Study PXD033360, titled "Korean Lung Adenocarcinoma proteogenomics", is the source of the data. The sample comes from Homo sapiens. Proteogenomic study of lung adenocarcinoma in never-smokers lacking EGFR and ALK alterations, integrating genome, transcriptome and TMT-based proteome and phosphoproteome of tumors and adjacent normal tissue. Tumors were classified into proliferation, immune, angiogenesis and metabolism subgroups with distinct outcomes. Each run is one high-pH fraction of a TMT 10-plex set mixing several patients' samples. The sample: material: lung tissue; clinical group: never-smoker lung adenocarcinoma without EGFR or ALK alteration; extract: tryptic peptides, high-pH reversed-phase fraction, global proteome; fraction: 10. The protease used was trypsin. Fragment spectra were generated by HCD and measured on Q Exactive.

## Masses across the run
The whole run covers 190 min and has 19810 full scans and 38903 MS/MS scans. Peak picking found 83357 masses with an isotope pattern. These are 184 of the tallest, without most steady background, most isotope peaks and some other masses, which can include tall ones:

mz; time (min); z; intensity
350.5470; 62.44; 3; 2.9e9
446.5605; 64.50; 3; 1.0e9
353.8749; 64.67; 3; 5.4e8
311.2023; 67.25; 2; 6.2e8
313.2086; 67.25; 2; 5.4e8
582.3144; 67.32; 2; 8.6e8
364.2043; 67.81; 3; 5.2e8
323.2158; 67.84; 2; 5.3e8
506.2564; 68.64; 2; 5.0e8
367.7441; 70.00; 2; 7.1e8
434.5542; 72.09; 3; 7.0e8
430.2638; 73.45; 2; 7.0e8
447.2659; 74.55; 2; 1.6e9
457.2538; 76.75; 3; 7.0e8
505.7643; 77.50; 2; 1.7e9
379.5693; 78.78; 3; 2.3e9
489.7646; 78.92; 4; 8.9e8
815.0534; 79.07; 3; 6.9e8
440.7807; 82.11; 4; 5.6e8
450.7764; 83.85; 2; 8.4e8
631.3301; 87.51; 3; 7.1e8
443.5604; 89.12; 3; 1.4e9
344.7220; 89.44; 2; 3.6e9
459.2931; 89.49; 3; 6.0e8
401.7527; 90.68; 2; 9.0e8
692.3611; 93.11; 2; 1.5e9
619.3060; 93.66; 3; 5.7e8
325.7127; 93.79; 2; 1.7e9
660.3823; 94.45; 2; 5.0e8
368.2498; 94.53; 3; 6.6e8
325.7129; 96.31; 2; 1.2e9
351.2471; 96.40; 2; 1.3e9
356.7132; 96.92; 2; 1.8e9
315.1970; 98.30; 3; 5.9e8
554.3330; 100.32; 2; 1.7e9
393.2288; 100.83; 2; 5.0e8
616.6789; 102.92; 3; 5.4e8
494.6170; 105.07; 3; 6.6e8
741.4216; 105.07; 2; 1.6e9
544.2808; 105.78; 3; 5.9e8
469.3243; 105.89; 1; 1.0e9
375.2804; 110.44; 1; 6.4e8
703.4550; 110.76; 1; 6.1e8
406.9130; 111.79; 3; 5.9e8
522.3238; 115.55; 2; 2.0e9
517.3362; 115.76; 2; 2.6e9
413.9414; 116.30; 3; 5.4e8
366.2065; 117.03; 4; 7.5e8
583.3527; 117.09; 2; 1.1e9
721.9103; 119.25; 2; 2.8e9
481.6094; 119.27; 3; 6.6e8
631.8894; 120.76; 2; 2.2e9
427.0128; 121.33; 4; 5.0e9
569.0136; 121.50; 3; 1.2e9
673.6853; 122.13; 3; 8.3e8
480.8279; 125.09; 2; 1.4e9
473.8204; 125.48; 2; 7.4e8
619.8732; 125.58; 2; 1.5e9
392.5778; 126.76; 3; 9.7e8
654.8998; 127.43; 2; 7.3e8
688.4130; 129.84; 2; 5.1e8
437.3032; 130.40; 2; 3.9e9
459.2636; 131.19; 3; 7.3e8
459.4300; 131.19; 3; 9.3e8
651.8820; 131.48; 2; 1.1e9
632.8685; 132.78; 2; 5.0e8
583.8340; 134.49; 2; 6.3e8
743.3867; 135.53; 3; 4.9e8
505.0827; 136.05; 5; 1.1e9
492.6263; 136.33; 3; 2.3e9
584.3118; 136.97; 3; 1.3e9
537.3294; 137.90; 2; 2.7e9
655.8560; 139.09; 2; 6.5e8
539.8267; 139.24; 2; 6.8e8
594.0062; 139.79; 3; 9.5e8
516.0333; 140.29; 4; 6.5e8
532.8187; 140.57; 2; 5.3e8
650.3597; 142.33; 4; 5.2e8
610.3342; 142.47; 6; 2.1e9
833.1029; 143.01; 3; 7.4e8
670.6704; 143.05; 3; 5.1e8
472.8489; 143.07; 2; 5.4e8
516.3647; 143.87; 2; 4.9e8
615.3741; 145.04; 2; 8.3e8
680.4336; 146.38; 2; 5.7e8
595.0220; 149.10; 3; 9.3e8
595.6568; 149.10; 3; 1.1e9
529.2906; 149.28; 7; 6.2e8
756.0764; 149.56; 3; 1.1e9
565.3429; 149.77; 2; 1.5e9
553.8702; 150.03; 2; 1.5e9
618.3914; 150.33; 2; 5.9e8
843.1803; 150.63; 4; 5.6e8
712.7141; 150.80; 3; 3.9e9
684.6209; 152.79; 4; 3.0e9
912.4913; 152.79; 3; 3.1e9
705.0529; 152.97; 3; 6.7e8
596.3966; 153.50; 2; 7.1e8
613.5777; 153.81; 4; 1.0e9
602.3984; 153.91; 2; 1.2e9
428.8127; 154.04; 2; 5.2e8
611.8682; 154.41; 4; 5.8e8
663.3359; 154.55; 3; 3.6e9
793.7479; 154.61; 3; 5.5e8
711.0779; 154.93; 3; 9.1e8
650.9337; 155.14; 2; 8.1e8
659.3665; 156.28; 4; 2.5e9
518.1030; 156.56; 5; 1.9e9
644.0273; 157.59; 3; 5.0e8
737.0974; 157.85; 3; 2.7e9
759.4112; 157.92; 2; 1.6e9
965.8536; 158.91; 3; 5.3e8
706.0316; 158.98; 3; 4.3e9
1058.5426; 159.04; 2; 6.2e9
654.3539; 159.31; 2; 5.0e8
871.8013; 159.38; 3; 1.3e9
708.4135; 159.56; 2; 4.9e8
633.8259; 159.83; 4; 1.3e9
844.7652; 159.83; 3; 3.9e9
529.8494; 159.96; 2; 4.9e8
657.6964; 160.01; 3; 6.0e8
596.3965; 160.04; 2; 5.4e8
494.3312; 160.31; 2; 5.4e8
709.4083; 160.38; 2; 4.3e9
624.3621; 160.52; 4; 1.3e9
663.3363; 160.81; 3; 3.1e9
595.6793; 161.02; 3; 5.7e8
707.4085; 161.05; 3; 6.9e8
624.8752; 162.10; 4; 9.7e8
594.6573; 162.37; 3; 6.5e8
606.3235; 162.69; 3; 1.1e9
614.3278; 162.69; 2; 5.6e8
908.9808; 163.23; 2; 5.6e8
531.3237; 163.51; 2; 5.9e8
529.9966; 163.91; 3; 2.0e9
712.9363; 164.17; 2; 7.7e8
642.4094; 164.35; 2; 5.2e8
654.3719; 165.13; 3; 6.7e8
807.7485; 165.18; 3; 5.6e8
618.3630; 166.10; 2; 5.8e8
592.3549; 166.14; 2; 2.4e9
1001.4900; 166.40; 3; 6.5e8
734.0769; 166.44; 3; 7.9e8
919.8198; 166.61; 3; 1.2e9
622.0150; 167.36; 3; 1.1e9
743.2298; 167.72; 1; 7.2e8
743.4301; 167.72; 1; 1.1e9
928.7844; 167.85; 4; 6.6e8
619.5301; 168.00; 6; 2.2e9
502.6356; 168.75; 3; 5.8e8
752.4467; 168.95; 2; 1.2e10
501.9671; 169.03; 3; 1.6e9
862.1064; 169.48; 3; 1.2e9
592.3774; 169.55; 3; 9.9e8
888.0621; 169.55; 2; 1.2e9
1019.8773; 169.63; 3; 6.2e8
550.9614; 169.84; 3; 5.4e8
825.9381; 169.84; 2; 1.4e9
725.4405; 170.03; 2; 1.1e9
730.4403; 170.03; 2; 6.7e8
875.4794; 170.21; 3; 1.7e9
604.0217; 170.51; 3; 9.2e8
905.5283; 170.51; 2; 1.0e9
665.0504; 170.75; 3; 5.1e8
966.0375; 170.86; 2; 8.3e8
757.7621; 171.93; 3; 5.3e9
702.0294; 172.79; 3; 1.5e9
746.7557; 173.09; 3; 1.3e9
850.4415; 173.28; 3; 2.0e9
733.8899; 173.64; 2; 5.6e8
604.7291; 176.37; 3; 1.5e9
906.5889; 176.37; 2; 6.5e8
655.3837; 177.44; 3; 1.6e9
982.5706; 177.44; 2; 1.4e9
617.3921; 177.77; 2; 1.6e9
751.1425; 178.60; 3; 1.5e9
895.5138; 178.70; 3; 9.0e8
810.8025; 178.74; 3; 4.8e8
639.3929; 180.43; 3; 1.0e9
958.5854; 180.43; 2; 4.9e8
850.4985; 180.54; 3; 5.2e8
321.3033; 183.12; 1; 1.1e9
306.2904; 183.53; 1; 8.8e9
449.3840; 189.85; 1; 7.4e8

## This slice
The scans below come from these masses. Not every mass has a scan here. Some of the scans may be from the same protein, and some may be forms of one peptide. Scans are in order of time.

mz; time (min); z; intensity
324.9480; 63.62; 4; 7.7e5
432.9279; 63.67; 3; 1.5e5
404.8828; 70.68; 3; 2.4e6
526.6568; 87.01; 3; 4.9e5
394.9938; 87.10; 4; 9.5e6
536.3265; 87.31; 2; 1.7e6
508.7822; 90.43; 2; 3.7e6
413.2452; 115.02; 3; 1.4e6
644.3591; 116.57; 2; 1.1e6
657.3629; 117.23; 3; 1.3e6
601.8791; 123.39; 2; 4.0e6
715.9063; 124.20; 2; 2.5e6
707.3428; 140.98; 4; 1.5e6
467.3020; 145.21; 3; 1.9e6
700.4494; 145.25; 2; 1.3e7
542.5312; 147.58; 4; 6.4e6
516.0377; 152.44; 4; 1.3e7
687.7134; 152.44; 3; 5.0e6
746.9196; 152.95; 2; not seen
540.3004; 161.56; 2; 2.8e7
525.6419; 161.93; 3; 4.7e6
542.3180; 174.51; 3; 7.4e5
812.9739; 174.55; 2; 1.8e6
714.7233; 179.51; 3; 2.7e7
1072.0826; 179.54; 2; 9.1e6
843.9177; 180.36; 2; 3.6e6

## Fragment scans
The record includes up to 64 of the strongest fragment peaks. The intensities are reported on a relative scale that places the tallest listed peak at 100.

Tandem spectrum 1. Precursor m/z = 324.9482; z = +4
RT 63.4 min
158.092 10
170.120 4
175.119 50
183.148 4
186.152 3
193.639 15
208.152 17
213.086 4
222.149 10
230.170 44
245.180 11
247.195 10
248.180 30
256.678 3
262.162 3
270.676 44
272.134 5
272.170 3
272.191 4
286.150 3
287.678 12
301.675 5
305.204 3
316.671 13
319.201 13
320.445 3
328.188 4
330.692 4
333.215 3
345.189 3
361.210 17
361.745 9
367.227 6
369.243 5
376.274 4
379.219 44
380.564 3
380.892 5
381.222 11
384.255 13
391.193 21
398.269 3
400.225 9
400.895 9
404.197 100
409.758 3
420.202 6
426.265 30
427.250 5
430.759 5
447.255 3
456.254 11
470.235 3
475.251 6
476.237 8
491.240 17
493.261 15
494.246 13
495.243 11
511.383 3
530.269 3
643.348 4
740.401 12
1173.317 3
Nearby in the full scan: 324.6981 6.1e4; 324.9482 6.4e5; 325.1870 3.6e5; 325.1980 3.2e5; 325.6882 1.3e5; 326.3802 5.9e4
Putative peptide: [TMT6plex]-RGPPLRSER [99%]
Annotation:
175.119 → y1
379.219 → y6++
270.676 → b3++
230.170 → intact tag
426.265 → b2-NH3
391.193 → y3
193.639 → b1++
319.201 → b4++
740.401 → y6-NH3
456.254 → y8++
222.149 → b2++
158.092 → y1-NH3
367.227 → b5-NH3++
643.348 → y5-NH3
330.692 → y5++
530.269 → y4-NH3
286.150 → y2-H2O
320.445 → parent-H2O++++
262.162 → b3-NH3++

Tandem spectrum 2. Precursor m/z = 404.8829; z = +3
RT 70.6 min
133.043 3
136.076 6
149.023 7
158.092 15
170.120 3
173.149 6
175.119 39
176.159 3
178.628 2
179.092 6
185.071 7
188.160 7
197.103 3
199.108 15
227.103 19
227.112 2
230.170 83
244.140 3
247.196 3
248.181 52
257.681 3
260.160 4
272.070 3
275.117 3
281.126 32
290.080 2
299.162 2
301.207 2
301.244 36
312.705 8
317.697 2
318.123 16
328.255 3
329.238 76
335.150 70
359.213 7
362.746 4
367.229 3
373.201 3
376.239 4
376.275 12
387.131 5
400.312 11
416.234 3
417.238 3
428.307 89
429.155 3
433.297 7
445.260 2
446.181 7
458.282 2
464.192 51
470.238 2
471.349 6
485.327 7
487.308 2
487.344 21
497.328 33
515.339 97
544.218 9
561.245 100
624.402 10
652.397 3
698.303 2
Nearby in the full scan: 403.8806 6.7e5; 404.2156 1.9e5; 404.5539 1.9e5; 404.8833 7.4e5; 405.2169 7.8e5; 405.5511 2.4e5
Putative peptide: [TMT6plex]-VVSHPEC[Carbamidomethyl]R [99%]
Annotation:
561.245 → y4
515.339 → b3
428.307 → b2
230.170 → intact tag
329.238 → b1
335.150 → y2
464.192 → y3
175.119 → y1
301.244 → a1
497.328 → b3-H2O
281.126 → y4++
487.344 → a3
227.103 → internal-PE
318.123 → y2-NH3
158.092 → y1-NH3
199.108 → internal-PE-CO
400.312 → a2
624.402 → a4
544.218 → y4-NH3
446.181 → y3-H2O
387.131 → internal-PEC[Carbamidomethyl]
133.043 → imm C(cam)
652.397 → b4
272.070 → internal-EC[Carbamidomethyl]-H2O
698.303 → y5
290.080 → internal-EC[Carbamidomethyl]
317.697 → b4-H2O++

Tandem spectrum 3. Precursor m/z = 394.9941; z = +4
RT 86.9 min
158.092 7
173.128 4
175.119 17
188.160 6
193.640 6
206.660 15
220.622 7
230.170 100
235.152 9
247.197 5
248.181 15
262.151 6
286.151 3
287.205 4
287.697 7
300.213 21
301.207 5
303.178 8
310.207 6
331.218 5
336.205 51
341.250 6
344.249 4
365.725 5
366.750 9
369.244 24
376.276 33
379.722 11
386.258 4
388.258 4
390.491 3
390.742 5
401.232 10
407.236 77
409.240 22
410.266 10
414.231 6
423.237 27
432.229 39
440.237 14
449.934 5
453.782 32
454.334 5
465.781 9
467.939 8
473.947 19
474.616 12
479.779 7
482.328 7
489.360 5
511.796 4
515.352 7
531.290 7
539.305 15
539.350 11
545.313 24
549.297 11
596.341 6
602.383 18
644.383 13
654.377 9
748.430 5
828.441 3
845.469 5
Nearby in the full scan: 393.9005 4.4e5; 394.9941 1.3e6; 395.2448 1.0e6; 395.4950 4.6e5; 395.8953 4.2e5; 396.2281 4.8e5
Putative peptide: [TMT6plex]-RLGDSSLSRK[TMT6plex] [99%]
Annotation:
230.170 → intact tag
336.205 → b4++
376.276 → y1
453.782 → y6++
423.237 → b6++
602.383 → y3-NH3
539.350 → b3-NH3
379.722 → b5++
401.232 → b9+++
410.266 → y5++
366.750 → y4++
654.377 → b4-NH3
531.290 → y8-NH3++
479.779 → b7++
482.328 → b2-NH3
515.352 → y2-NH3
414.231 → b6-H2O++
310.207 → y3++
193.640 → b1++
845.469 → b6
390.491 → parent-H2O++++
828.441 → b6-NH3

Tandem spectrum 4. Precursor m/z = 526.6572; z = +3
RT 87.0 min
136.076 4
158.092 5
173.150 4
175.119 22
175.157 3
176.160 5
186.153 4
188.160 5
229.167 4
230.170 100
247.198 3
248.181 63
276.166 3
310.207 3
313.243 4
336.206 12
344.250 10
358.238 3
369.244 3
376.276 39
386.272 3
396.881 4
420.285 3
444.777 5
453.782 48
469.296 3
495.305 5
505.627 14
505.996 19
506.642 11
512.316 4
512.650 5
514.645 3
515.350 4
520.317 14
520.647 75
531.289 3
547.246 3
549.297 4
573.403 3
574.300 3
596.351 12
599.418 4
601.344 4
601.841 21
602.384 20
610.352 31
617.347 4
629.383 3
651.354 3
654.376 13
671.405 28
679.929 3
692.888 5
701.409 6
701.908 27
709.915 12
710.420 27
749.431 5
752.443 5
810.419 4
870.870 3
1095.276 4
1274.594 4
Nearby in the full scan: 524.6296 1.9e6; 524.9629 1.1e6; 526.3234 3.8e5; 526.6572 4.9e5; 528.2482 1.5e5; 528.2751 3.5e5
Putative peptide: [TMT6plex]-RLGDSSLSRK[TMT6plex] via the M+1 peak [40%]; anything else [60%]
Annotation:
230.170 → intact tag
520.647 → parent-NH3+++
453.782 → y6++
376.276 → y1
671.405 → b4
601.841 → b9++ isotope
602.384 → y3-NH3
520.317 → parent-H2O+++
654.376 → b4-NH3
336.206 → b4++
596.351 → y9++
444.777 → y6-H2O++
601.344 → b9++
515.350 → y2-NH3
310.207 → y3++
531.289 → y8-NH3++
386.272 → b1
358.238 → y4-NH3++

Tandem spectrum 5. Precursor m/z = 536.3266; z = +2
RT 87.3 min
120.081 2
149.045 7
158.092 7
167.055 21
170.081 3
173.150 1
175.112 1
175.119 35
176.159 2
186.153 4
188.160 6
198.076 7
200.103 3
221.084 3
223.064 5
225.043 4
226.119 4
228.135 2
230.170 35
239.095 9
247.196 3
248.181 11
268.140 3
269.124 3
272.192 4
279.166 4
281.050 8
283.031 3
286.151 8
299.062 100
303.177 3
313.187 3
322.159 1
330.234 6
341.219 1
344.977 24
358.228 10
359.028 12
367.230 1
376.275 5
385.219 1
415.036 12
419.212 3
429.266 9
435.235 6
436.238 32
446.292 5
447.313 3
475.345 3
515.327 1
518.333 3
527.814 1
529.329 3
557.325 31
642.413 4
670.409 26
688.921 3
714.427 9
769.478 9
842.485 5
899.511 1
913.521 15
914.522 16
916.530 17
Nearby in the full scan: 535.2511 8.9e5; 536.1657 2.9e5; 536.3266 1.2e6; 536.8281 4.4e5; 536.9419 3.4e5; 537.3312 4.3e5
Putative peptide: [TMT6plex]-QAQLVQR [99%]
Annotation:
175.119 → y1
230.170 → intact tag
557.325 → b3
670.409 → b4
358.228 → b1
769.478 → b5
429.266 → b2
714.427 → y6
286.151 → y2-NH3
158.092 → y1-NH3
330.234 → a1
642.413 → a4
529.329 → a3
313.187 → internal-AQL
303.177 → y2
527.814 → parent-NH3++
515.327 → y4
385.219 → y3-NH3
341.219 → internal-QLV

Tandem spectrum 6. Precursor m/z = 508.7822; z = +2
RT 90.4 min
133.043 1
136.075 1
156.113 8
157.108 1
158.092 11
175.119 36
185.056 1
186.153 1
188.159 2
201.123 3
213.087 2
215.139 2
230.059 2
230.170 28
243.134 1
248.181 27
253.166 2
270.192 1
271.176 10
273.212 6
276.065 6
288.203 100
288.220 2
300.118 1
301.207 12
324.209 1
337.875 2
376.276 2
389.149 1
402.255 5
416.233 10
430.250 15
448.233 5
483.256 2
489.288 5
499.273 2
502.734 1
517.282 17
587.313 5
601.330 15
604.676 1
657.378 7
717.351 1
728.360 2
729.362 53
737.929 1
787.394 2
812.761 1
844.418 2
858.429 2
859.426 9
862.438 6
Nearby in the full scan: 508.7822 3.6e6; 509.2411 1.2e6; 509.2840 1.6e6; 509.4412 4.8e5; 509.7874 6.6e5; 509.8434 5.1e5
Putative peptide: [TMT6plex]-AESPDLR [95%]
Annotation:
288.203 → y2
729.362 → b5
175.119 → y1
230.170 → intact tag
517.282 → b3
430.250 → b2
301.207 → b1
158.092 → y1-NH3
271.176 → y2-NH3
273.212 → a1
587.313 → y5
402.255 → a2
489.288 → a3
499.273 → b3-H2O
213.087 → internal-PD
483.256 → y4-NH3
300.118 → internal-SPD
270.192 → y2-H2O
157.108 → y1-H2O

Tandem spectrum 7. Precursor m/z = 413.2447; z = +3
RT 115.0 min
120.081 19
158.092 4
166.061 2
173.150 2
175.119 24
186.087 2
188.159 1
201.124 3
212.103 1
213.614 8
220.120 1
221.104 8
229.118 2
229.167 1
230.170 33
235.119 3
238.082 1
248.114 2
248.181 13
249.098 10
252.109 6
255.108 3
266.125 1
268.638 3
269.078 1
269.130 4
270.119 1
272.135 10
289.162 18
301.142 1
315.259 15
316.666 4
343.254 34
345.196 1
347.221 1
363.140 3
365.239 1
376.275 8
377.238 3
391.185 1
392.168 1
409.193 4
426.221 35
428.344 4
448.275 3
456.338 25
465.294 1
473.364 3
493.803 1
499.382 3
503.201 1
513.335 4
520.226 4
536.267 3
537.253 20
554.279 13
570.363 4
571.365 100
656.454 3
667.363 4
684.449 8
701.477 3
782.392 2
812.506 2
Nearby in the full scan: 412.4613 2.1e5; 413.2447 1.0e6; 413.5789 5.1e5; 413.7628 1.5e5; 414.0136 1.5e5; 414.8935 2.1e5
Putative peptide: [TMT6plex]-LLDGM[Oxidation]SK[TMT6plex] [75%]; anything else [25%]
Annotation:
571.365 → b3
343.254 → b1
230.170 → intact tag
456.338 → b2
315.259 → a1
376.275 → y1
428.344 → a2
667.363 → y4
782.392 → y5

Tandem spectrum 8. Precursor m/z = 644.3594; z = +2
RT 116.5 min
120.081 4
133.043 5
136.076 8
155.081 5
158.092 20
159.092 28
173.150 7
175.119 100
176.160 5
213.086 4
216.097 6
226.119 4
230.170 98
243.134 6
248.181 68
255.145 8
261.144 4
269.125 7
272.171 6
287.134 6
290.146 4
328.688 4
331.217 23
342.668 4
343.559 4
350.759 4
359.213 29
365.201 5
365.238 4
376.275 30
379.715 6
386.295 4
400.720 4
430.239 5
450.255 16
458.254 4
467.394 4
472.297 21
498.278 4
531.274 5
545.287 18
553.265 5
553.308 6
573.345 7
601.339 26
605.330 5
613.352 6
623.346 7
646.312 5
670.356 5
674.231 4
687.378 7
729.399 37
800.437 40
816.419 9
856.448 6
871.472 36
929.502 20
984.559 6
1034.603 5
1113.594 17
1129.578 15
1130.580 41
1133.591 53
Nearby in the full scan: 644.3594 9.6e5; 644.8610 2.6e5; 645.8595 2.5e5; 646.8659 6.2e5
Putative peptide: [TMT6plex]-ELEQAALER [99%]
Annotation:
175.119 → y1
230.170 → intact tag
800.437 → b5
729.399 → b4
871.472 → b6
359.213 → b1
601.339 → b3
331.217 → a1
472.297 → b2
158.092 → y1-NH3
929.502 → y8
1113.594 → b8
816.419 → y7
687.378 → y6
573.345 → a3
984.559 → b7
243.134 → internal-LE
287.134 → y2-NH3
670.356 → y6-NH3

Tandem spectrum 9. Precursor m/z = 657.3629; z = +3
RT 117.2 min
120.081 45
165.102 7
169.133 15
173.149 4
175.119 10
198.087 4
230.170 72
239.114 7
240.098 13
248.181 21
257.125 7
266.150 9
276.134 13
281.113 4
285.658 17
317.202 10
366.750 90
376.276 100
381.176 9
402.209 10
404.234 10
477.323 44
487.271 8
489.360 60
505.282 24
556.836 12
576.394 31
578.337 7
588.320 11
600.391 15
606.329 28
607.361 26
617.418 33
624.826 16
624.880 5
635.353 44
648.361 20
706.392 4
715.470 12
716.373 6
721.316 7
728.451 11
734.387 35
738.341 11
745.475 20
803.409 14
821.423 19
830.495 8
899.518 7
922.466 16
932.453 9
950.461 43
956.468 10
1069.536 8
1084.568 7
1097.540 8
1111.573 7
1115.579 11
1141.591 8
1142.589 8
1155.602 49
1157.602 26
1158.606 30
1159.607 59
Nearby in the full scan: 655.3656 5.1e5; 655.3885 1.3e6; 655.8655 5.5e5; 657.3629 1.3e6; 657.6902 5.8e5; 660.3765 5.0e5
Putative peptide: [TMT6plex]-SSTTQSEFQQQIK[TMT6plex] [90%]
Annotation:
376.276 → y1
230.170 → intact tag
489.360 → y2
120.081 → imm F
950.461 → b7
734.387 → b5
617.418 → y3
606.329 → b4
505.282 → b3
745.475 → y4
821.423 → b6
922.466 → a7
600.391 → y3-NH3
803.409 → b6-H2O
728.451 → y4-NH3
588.320 → b4-H2O
404.234 → b2
317.202 → b1
932.453 → b7-H2O
1069.536 → a8
1097.540 → b8
487.271 → b3-H2O
578.337 → a4
716.373 → b5-H2O
706.392 → a5

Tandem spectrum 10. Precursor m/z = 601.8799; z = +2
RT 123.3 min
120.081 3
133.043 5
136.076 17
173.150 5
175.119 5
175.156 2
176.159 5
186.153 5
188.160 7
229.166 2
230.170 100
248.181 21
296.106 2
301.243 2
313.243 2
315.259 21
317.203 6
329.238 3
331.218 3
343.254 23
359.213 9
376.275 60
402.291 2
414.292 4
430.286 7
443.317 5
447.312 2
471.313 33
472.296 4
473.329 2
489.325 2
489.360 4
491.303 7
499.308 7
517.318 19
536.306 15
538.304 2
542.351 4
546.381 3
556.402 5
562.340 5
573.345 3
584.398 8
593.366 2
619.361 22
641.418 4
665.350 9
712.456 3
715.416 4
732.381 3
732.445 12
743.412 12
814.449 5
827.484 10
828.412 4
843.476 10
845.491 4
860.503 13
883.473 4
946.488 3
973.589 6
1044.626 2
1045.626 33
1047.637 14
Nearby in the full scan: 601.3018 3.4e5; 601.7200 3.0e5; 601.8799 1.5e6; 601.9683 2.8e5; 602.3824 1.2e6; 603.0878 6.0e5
Putative peptide: [TMT6plex]-IQIGADK[TMT6plex] [99%]
Annotation:
230.170 → intact tag
376.275 → y1
471.313 → b2
343.254 → b1
619.361 → y4
315.259 → a1
860.503 → y6
732.445 → y5
843.476 → y6-NH3
827.484 → b6
584.398 → b3
491.303 → y2
556.402 → a3
443.317 → a2
562.340 → y3
715.416 → y5-NH3
641.418 → b4
712.456 → b5
593.366 → parent-NH3++

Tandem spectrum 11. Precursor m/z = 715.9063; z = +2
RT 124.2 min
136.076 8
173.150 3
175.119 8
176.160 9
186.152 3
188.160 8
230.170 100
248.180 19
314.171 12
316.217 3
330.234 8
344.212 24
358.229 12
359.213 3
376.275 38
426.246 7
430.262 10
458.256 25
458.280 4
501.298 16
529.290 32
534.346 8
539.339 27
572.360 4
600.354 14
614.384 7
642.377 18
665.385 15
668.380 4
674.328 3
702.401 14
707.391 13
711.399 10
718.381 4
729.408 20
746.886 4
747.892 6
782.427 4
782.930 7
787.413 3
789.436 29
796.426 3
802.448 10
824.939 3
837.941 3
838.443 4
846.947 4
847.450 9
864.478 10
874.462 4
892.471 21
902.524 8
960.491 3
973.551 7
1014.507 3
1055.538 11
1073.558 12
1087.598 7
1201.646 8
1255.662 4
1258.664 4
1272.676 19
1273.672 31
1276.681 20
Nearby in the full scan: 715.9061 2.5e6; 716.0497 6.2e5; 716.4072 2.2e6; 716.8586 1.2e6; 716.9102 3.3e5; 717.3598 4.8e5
Putative peptide: [TMT6plex]-NNALSYYK[TMT6plex] [99%]
Annotation:
230.170 → intact tag
376.275 → y1
529.290 → b3
789.436 → y4
539.339 → y2
458.256 → b2
344.212 → b1
892.471 → b6
729.408 → b5
642.377 → b4
501.298 → a3
702.401 → y3
707.391 → parent-NH3++
1055.538 → b7
711.399 → b5-H2O
864.478 → a6
430.262 → a2
902.524 → y5
136.076 → imm Y
973.551 → y6
1087.598 → y7
614.384 → a4
874.462 → b6-H2O
316.217 → a1

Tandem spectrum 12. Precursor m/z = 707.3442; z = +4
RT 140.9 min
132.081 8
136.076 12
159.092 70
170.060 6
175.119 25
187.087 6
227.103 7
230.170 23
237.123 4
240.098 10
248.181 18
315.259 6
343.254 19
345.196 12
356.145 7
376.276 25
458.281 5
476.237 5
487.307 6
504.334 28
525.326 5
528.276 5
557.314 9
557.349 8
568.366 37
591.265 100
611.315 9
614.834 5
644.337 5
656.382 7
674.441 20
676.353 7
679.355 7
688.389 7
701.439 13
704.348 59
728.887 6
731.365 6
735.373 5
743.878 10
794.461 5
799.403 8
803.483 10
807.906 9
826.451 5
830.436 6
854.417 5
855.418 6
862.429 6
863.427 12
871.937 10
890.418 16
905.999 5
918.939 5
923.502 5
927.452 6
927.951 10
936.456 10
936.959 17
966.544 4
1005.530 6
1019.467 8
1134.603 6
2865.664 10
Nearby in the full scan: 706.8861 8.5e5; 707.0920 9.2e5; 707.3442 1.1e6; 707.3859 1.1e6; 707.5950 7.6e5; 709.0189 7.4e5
Putative peptide: [TMT6plex]-DMDLWEQQEEERITTM[Oxidation]QLER via the M+1 peak [80%]; anything else [20%]
Annotation:
591.265 → b3
159.092 → imm W
704.348 → b4
175.119 → y1
230.170 → intact tag
345.196 → b1
1019.467 → b6
676.353 → a4
830.436 → y7-CH4SO
528.276 → y4-NH3
476.237 → b2

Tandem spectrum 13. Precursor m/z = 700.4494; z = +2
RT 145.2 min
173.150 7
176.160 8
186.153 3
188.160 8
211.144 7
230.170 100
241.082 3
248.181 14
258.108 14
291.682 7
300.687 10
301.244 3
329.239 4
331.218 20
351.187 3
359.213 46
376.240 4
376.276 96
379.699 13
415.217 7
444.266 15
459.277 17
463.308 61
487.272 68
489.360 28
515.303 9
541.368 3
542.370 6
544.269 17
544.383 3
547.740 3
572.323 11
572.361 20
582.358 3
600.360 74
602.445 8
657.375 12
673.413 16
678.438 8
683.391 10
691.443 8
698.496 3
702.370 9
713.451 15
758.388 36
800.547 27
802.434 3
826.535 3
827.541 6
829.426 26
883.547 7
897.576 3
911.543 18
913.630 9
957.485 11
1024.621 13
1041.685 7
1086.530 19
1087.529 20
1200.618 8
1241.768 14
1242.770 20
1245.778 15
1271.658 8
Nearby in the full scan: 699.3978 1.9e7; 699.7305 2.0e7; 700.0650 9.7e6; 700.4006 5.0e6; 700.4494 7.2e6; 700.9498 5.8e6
Putative peptide: [TMT6plex]-EQLTPLIK[TMT6plex] [99%]
Annotation:
230.170 → intact tag
376.276 → y1
600.360 → b3
487.272 → b2
359.213 → b1
489.360 → y2
800.547 → y5
572.361 → a3
331.218 → a1
911.543 → b6
459.277 → a2
1024.621 → b7
683.391 → b4-H2O
913.630 → y6
691.443 → parent-H2O++
602.445 → y3
1041.685 → y7
211.144 → internal-PL
883.547 → a6

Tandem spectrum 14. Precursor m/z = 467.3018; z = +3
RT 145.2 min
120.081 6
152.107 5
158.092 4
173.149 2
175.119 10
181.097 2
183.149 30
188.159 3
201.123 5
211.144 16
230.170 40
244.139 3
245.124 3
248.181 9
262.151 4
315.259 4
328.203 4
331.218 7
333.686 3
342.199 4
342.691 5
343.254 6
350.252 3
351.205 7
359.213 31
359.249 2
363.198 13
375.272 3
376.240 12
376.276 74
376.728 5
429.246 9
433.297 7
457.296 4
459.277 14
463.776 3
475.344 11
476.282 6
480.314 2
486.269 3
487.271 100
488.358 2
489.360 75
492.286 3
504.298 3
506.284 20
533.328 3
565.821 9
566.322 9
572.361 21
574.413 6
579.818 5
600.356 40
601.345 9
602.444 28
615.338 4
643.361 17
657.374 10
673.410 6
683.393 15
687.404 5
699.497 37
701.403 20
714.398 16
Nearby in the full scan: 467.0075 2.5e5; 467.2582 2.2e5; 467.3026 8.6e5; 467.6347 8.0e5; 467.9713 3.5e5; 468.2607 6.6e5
The same neutral mass as scan 13, at another charge and at about the same time. The peaks in common include that scan's b1, b2, b3, y1, y2 and y3.
Putative peptide: [TMT6plex]-EQLTPLIK[TMT6plex] [99%]
Annotation:
487.271 → b2
489.360 → y2
376.276 → y1
230.170 → intact tag
600.356 → b3
699.497 → y4
359.213 → b1
183.149 → internal-PL-CO
602.444 → y3
572.361 → a3
701.403 → b4
211.144 → internal-PL
683.393 → b4-H2O
459.277 → a2
331.218 → a1
673.410 → a4
350.252 → y4++
359.249 → y1-NH3

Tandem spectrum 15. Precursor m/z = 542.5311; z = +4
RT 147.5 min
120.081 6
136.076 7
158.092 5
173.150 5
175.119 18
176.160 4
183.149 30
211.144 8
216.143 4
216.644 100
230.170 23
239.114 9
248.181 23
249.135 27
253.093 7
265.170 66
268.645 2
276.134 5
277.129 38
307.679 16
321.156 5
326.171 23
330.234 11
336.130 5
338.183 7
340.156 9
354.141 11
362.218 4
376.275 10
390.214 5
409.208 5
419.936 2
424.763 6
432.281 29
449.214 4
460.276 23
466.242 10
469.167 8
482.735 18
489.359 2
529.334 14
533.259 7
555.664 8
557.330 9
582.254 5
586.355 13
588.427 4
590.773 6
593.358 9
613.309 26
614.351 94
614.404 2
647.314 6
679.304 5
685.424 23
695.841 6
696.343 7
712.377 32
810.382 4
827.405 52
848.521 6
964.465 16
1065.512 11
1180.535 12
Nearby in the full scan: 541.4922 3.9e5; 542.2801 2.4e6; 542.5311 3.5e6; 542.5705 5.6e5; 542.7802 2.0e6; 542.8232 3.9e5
Putative peptide: [TMT6plex]-MFP[Oxidation]GVPLDTHDVFQYR [50%]; [TMT6plex]-M[Oxidation]FPGVPLDTHDVFQYR [40%]
Annotation (first sequence):
827.405 → y6
712.377 → y5
613.309 → y4
326.171 → internal-PLD
230.170 → intact tag
482.735 → y7++
175.119 → y1
964.465 → y7
1180.535 → y9
1065.512 → y8
354.141 → internal-DTH
466.242 → y3
469.167 → internal-DTHD
338.183 → y2
533.259 → y8++
136.076 → imm Y
696.343 → y11++ isotope
120.081 → imm F
647.314 → y10++
695.841 → y11++
590.773 → y9++
321.156 → y2-NH3
158.092 → y1-NH3
336.130 → internal-DTH-H2O
679.304 → internal-PLDTHD
582.254 → y9-NH3++
810.382 → y6-NH3
449.214 → y3-NH3

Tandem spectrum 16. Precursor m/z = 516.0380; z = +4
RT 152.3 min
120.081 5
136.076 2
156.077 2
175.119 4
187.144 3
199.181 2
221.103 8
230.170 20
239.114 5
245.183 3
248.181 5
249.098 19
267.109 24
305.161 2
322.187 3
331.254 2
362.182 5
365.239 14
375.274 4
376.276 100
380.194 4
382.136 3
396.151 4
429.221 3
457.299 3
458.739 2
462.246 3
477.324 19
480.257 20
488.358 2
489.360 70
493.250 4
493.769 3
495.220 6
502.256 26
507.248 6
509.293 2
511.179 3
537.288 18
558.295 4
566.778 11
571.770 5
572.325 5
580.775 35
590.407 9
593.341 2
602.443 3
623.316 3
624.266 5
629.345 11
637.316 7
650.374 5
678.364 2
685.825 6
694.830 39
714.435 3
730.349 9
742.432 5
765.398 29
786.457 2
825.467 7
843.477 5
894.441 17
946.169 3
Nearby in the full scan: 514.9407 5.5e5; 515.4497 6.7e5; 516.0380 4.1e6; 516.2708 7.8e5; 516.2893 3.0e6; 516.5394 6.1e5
Putative peptide: [TMT6plex]-SGYIDEHELDALLK[TMT6plex] [99%]
Annotation:
376.276 → y1
489.360 → y2
694.830 → b10++
580.775 → b8++
765.398 → b5
267.109 → internal-EH
230.170 → intact tag
249.098 → internal-EH-H2O
537.288 → b3
894.441 → b6
730.349 → b11++
637.316 → b9++
507.248 → b7-H2O++
685.825 → b10-H2O++
495.220 → internal-IDEH
571.770 → b8-H2O++
362.182 → internal-HEL-H2O
650.374 → b4
239.114 → internal-EH-CO
396.151 → internal-EHE
380.194 → internal-HEL
602.443 → y3
511.179 → internal-DEHE
382.136 → internal-DEH
245.183 → y2++
136.076 → imm Y
509.293 → a3

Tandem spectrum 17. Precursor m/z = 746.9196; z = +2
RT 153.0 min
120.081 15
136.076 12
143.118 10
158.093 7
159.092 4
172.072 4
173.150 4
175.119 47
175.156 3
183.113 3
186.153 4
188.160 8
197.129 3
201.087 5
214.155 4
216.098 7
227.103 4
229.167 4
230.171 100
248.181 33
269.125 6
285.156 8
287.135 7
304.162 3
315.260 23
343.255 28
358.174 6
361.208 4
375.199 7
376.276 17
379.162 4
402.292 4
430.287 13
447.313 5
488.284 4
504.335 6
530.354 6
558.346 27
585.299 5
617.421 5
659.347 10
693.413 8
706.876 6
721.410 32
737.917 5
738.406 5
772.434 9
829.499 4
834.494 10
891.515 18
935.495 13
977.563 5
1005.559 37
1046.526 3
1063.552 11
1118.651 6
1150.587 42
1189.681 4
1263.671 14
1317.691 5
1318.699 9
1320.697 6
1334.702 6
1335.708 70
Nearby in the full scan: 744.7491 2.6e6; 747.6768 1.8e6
Putative peptide: [TMT6plex]-LSQYLGNIAER [99%]
Annotation:
230.171 → intact tag
175.119 → y1
1150.587 → y10
1005.559 → b7
721.410 → b4
343.255 → b1
558.346 → b3
315.260 → a1
891.515 → b6
935.495 → y8
430.287 → b2
136.076 → imm Y
1063.552 → y9
834.494 → b5
659.347 → y6
772.434 → y7
285.156 → internal-LGN
693.413 → a4
216.098 → internal-SQ
375.199 → y3
158.093 → y1-NH3
287.135 → y2-NH3
530.354 → a3
358.174 → y3-NH3
1118.651 → b8
977.563 → a7
738.406 → parent-NH3++
201.087 → internal-AE
737.917 → parent-H2O++
585.299 → y5-NH3
488.284 → y4
172.072 → internal-GN
402.292 → a2
379.162 → internal-SQY
1189.681 → b9
304.162 → y2
1046.526 → y9-NH3

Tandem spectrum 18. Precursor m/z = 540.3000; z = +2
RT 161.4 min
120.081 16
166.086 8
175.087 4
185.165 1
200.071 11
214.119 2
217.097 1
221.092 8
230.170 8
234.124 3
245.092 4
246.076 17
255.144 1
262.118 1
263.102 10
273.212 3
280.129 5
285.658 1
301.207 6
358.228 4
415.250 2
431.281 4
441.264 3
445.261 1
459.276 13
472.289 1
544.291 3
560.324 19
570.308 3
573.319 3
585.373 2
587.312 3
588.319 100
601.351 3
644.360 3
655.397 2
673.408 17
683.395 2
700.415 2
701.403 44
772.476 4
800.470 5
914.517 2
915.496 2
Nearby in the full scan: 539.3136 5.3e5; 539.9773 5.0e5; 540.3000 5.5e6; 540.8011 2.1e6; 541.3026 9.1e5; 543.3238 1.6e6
Putative peptide: [TMT6plex]-AGTELVNF [99%]
Annotation:
588.319 → b4
701.403 → b5
560.324 → a4
673.408 → a5
120.081 → imm F
459.276 → b3
263.102 → y2-NH3
230.170 → intact tag
166.086 → y1
301.207 → b1
800.470 → b6
280.129 → y2
772.476 → a6
431.281 → a3
358.228 → b2
570.308 → b4-H2O
273.212 → a1
441.264 → b3-H2O
214.119 → internal-VN
914.517 → b7
683.395 → b5-H2O
262.118 → y2-H2O

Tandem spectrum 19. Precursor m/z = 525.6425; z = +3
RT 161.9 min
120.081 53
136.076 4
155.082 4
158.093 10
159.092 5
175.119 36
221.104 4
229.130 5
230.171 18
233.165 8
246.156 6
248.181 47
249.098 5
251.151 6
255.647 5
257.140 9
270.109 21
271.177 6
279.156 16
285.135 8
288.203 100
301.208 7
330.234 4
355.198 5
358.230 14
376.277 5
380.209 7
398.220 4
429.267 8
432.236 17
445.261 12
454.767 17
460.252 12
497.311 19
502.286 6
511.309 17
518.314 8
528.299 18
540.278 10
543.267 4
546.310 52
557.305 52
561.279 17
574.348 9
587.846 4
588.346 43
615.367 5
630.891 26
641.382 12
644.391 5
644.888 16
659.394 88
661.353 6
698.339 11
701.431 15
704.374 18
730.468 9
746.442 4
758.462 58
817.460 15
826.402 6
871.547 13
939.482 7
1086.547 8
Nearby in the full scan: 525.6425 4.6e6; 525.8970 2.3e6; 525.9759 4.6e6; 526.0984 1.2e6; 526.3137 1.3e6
Putative peptide: [TMT6plex]-QSTLVLFPGDLR [99%]
Annotation:
288.203 → y2
659.394 → b4
758.462 → b5
120.081 → imm F
557.305 → y5
546.310 → b3
175.119 → y1
270.109 → internal-PGD
704.374 → y6
230.171 → intact tag
528.299 → b3-H2O
279.156 → y5++
817.460 → y7
358.230 → b1
871.547 → b6
641.382 → b4-H2O
460.252 → y4
445.261 → b2
158.093 → y1-NH3
540.278 → y5-NH3
730.468 → a5
518.314 → a3
271.177 → y2-NH3
155.082 → internal-PG
330.234 → a1

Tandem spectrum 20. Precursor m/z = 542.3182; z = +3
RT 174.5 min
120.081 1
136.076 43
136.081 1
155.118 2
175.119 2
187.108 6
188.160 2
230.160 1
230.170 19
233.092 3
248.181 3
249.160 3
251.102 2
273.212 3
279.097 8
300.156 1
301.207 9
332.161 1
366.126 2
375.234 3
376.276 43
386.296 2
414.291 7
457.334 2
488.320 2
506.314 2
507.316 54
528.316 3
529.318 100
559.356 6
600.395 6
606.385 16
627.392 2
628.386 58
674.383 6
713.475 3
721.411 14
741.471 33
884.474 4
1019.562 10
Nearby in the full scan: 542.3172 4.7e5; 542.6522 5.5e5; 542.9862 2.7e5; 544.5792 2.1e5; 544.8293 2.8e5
Putative peptide: [TMT6plex]-ALDVLYDVMK[TMT6plex] [99%]
Annotation:
529.318 → b3
628.386 → b4
507.316 → y2
136.076 → imm Y
376.276 → y1
741.471 → b5
230.170 → intact tag
606.385 → y3
721.411 → y4
1019.562 → b7
301.207 → b1
279.097 → internal-YD
414.291 → b2
600.395 → a4
884.474 → y5
713.475 → a5
273.212 → a1
251.102 → internal-YD-CO
386.296 → a2

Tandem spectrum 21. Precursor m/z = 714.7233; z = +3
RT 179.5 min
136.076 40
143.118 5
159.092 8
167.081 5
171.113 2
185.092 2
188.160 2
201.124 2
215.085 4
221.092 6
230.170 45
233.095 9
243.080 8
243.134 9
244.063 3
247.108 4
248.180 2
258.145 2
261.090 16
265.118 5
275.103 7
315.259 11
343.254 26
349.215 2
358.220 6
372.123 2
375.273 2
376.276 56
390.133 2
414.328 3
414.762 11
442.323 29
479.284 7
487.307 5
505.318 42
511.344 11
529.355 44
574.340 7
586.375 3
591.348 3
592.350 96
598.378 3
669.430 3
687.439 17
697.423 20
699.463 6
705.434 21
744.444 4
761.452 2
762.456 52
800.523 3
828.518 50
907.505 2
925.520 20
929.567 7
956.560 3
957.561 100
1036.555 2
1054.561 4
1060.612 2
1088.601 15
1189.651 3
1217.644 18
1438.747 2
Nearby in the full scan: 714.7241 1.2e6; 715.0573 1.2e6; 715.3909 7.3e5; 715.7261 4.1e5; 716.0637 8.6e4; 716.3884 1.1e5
Putative peptide: [TMT6plex]-IVSWLEMEYGLSEK[TMT6plex] [99%]
Annotation:
957.561 → b6
592.350 → y3
376.276 → y1
762.456 → y5
828.518 → b5
230.170 → intact tag
529.355 → b3
505.318 → y2
136.076 → imm Y
442.323 → b2
343.254 → b1
705.434 → y4
697.423 → b4-H2O
925.520 → y6
1217.644 → b8
261.090 → internal-EM
1088.601 → b7
511.344 → b3-H2O
315.259 → a1
233.095 → internal-EM-CO
243.134 → internal-LE
159.092 → imm W
243.080 → internal-EM-H2O
929.567 → a6
574.340 → y3-H2O
221.092 → internal-YG
487.307 → y2-H2O
143.118 → internal-GL-CO
1054.561 → y7
744.444 → y5-H2O
800.523 → a5
1189.651 → a8
414.328 → a2
201.124 → internal-LS
258.145 → internal-GLS
1036.555 → y7-H2O
390.133 → internal-EME
907.505 → y6-H2O
171.113 → internal-GL
372.123 → internal-EME-H2O
1060.612 → a7

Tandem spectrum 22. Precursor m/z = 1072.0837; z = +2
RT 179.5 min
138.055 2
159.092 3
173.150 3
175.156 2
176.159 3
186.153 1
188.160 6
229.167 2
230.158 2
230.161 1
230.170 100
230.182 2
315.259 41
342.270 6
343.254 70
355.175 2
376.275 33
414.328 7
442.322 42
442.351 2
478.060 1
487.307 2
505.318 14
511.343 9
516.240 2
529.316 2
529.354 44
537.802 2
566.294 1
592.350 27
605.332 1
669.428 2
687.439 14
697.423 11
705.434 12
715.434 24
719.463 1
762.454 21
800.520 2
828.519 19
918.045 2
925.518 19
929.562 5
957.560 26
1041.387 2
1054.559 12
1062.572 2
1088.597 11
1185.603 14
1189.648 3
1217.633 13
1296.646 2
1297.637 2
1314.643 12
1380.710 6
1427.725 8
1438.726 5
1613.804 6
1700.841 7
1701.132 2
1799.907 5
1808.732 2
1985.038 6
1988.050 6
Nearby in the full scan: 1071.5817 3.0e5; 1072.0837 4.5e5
Putative peptide: [TMT6plex]-IVSWLEMEYGLSEK[TMT6plex] via the M+1 peak [99%]
Annotation:
230.170 → intact tag
343.254 → b1
529.354 → b3
442.322 → b2
315.259 → a1
376.275 → y1
592.350 → y3
957.560 → b6
715.434 → b4
762.454 → y5
925.518 → y6
828.519 → b5
1185.603 → y8
687.439 → a4
505.318 → y2
1217.633 → b8
1314.643 → y9
1054.559 → y7
705.434 → y4
697.423 → b4-H2O
1088.597 → b7
511.343 → b3-H2O
1427.725 → y10
414.328 → a2
1700.841 → y12
1380.710 → b9
1613.804 → y11
1799.907 → y13
929.562 → a6
159.092 → imm W
1189.648 → a8
1062.572 → parent-H2O++
800.520 → a5
487.307 → y2-H2O

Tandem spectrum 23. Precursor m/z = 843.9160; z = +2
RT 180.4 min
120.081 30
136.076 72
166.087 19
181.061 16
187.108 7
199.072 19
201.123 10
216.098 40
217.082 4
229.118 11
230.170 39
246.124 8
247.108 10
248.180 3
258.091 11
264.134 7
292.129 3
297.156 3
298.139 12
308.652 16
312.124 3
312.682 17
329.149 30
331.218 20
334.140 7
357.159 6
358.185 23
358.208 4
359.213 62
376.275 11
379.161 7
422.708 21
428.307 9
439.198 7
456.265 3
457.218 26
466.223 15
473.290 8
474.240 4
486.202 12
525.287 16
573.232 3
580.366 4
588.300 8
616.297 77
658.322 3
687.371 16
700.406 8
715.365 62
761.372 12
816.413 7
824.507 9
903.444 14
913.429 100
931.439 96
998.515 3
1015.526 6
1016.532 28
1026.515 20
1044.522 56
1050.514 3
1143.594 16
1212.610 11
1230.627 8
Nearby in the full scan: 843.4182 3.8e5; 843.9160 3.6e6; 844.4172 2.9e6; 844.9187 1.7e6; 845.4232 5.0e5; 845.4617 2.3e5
Putative peptide: [TMT6plex]-EPC[Carbamidomethyl]VESLVSQYF [99%]
Annotation:
913.429 → b6-H2O
931.439 → b6
616.297 → b3
136.076 → imm Y
359.213 → b1
715.365 → b4
1044.522 → b7
216.098 → internal-SQ
230.170 → intact tag
329.149 → y2
120.081 → imm F
1016.532 → a7
331.218 → a1
1026.515 → b7-H2O
199.072 → internal-ES-H2O
166.087 → y1
687.371 → a4
1143.594 → b8
903.444 → a6
486.202 → internal-PC[Carbamidomethyl]VE
258.091 → internal-PC[Carbamidomethyl]
229.118 → internal-VE
1212.610 → b9-H2O
201.123 → internal-SL
1230.627 → b9
588.300 → a3
379.161 → internal-SQY
264.134 → internal-QY-CO
439.198 → y3-H2O
187.108 → internal-VS
357.159 → internal-PC[Carbamidomethyl]V
217.082 → internal-ES
292.129 → internal-QY
573.232 → internal-PC[Carbamidomethyl]VES
456.265 → b2

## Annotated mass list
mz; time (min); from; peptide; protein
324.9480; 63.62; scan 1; [TMT6plex]-RGPPLRSER; EIF3A
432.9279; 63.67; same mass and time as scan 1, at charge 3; [TMT6plex]-RGPPLRSER; EIF3A
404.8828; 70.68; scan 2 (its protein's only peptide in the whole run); [TMT6plex]-VVSHPEC[Carbamidomethyl]R; RACGAP1 (rests on one peptide)
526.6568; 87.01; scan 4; [TMT6plex]-RLGDSSLSRK[TMT6plex] via the M+1 peak (only a guess); EIF3A, if the peptide is right
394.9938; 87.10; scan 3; [TMT6plex]-RLGDSSLSRK[TMT6plex]; EIF3A
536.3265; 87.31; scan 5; [TMT6plex]-QAQLVQR; CROCC
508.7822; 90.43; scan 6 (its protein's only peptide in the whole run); [TMT6plex]-AESPDLR; FIP1L1 (rests on one peptide)
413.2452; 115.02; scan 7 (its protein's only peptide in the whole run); [TMT6plex]-LLDGM[Oxidation]SK[TMT6plex] (uncertain); ATRIP, if the peptide is right (rests on one peptide)
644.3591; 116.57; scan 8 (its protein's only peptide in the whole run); [TMT6plex]-ELEQAALER; CCDC88B (rests on one peptide)
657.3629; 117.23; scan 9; [TMT6plex]-SSTTQSEFQQQIK[TMT6plex]; COL6A5
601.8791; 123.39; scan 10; [TMT6plex]-IQIGADK[TMT6plex]; COL6A5
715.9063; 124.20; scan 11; [TMT6plex]-NNALSYYK[TMT6plex]; CERT1
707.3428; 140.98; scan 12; [TMT6plex]-DMDLWEQQEEERITTM[Oxidation]QLER via the M+1 peak (uncertain); EIF3A, if the peptide is right
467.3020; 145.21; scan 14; [TMT6plex]-EQLTPLIK[TMT6plex]; APOA2
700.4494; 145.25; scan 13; [TMT6plex]-EQLTPLIK[TMT6plex]; APOA2
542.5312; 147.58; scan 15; [TMT6plex]-MFP[Oxidation]GVPLDTHDVFQYR (site uncertain); MMP9
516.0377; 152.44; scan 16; [TMT6plex]-SGYIDEHELDALLK[TMT6plex]; CALB2
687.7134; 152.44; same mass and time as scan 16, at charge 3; [TMT6plex]-SGYIDEHELDALLK[TMT6plex]; CALB2
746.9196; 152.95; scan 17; [TMT6plex]-LSQYLGNIAER; COL6A5
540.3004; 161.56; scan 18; [TMT6plex]-AGTELVNF; APOA2
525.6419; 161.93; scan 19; [TMT6plex]-QSTLVLFPGDLR; MMP9
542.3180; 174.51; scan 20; [TMT6plex]-ALDVLYDVMK[TMT6plex]; EIF3A
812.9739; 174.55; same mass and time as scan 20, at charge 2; [TMT6plex]-ALDVLYDVMK[TMT6plex]; EIF3A
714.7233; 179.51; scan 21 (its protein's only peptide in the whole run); [TMT6plex]-IVSWLEMEYGLSEK[TMT6plex]; FKBP5 (rests on one peptide)
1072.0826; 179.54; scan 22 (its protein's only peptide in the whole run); [TMT6plex]-IVSWLEMEYGLSEK[TMT6plex] via the M+1 peak; FKBP5 (rests on one peptide)
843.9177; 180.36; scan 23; [TMT6plex]-EPC[Carbamidomethyl]VESLVSQYF; APOA2

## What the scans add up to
- Scans 1, 3 and 20: 3 peptides of Eukaryotic translation initiation factor 3 subunit A (EIF3A, Q14152). These scans cover residues 27-36, 877-886 and 1296-1304 of its 1382 residues. Scans 4 and 12 may belong here too.
- Scans 9, 10 and 17: 3 peptides of Collagen alpha-5(VI) chain (COL6A5, A8TX70). These scans cover residues 291-303, 658-664 and 1374-1384 of its 2615 residues.
- Scans 13, 14, 18 and 23: 3 peptides of Apolipoprotein A-II (APOA2, P02652). These scans cover residues 27-38, 70-77 and 79-86 of its 100 residues.
- Scans 15 and 19: 2 peptides of Matrix metalloproteinase-9 (MMP9, P14780). These scans cover residues 25-36 and 653-668 of its 707 residues.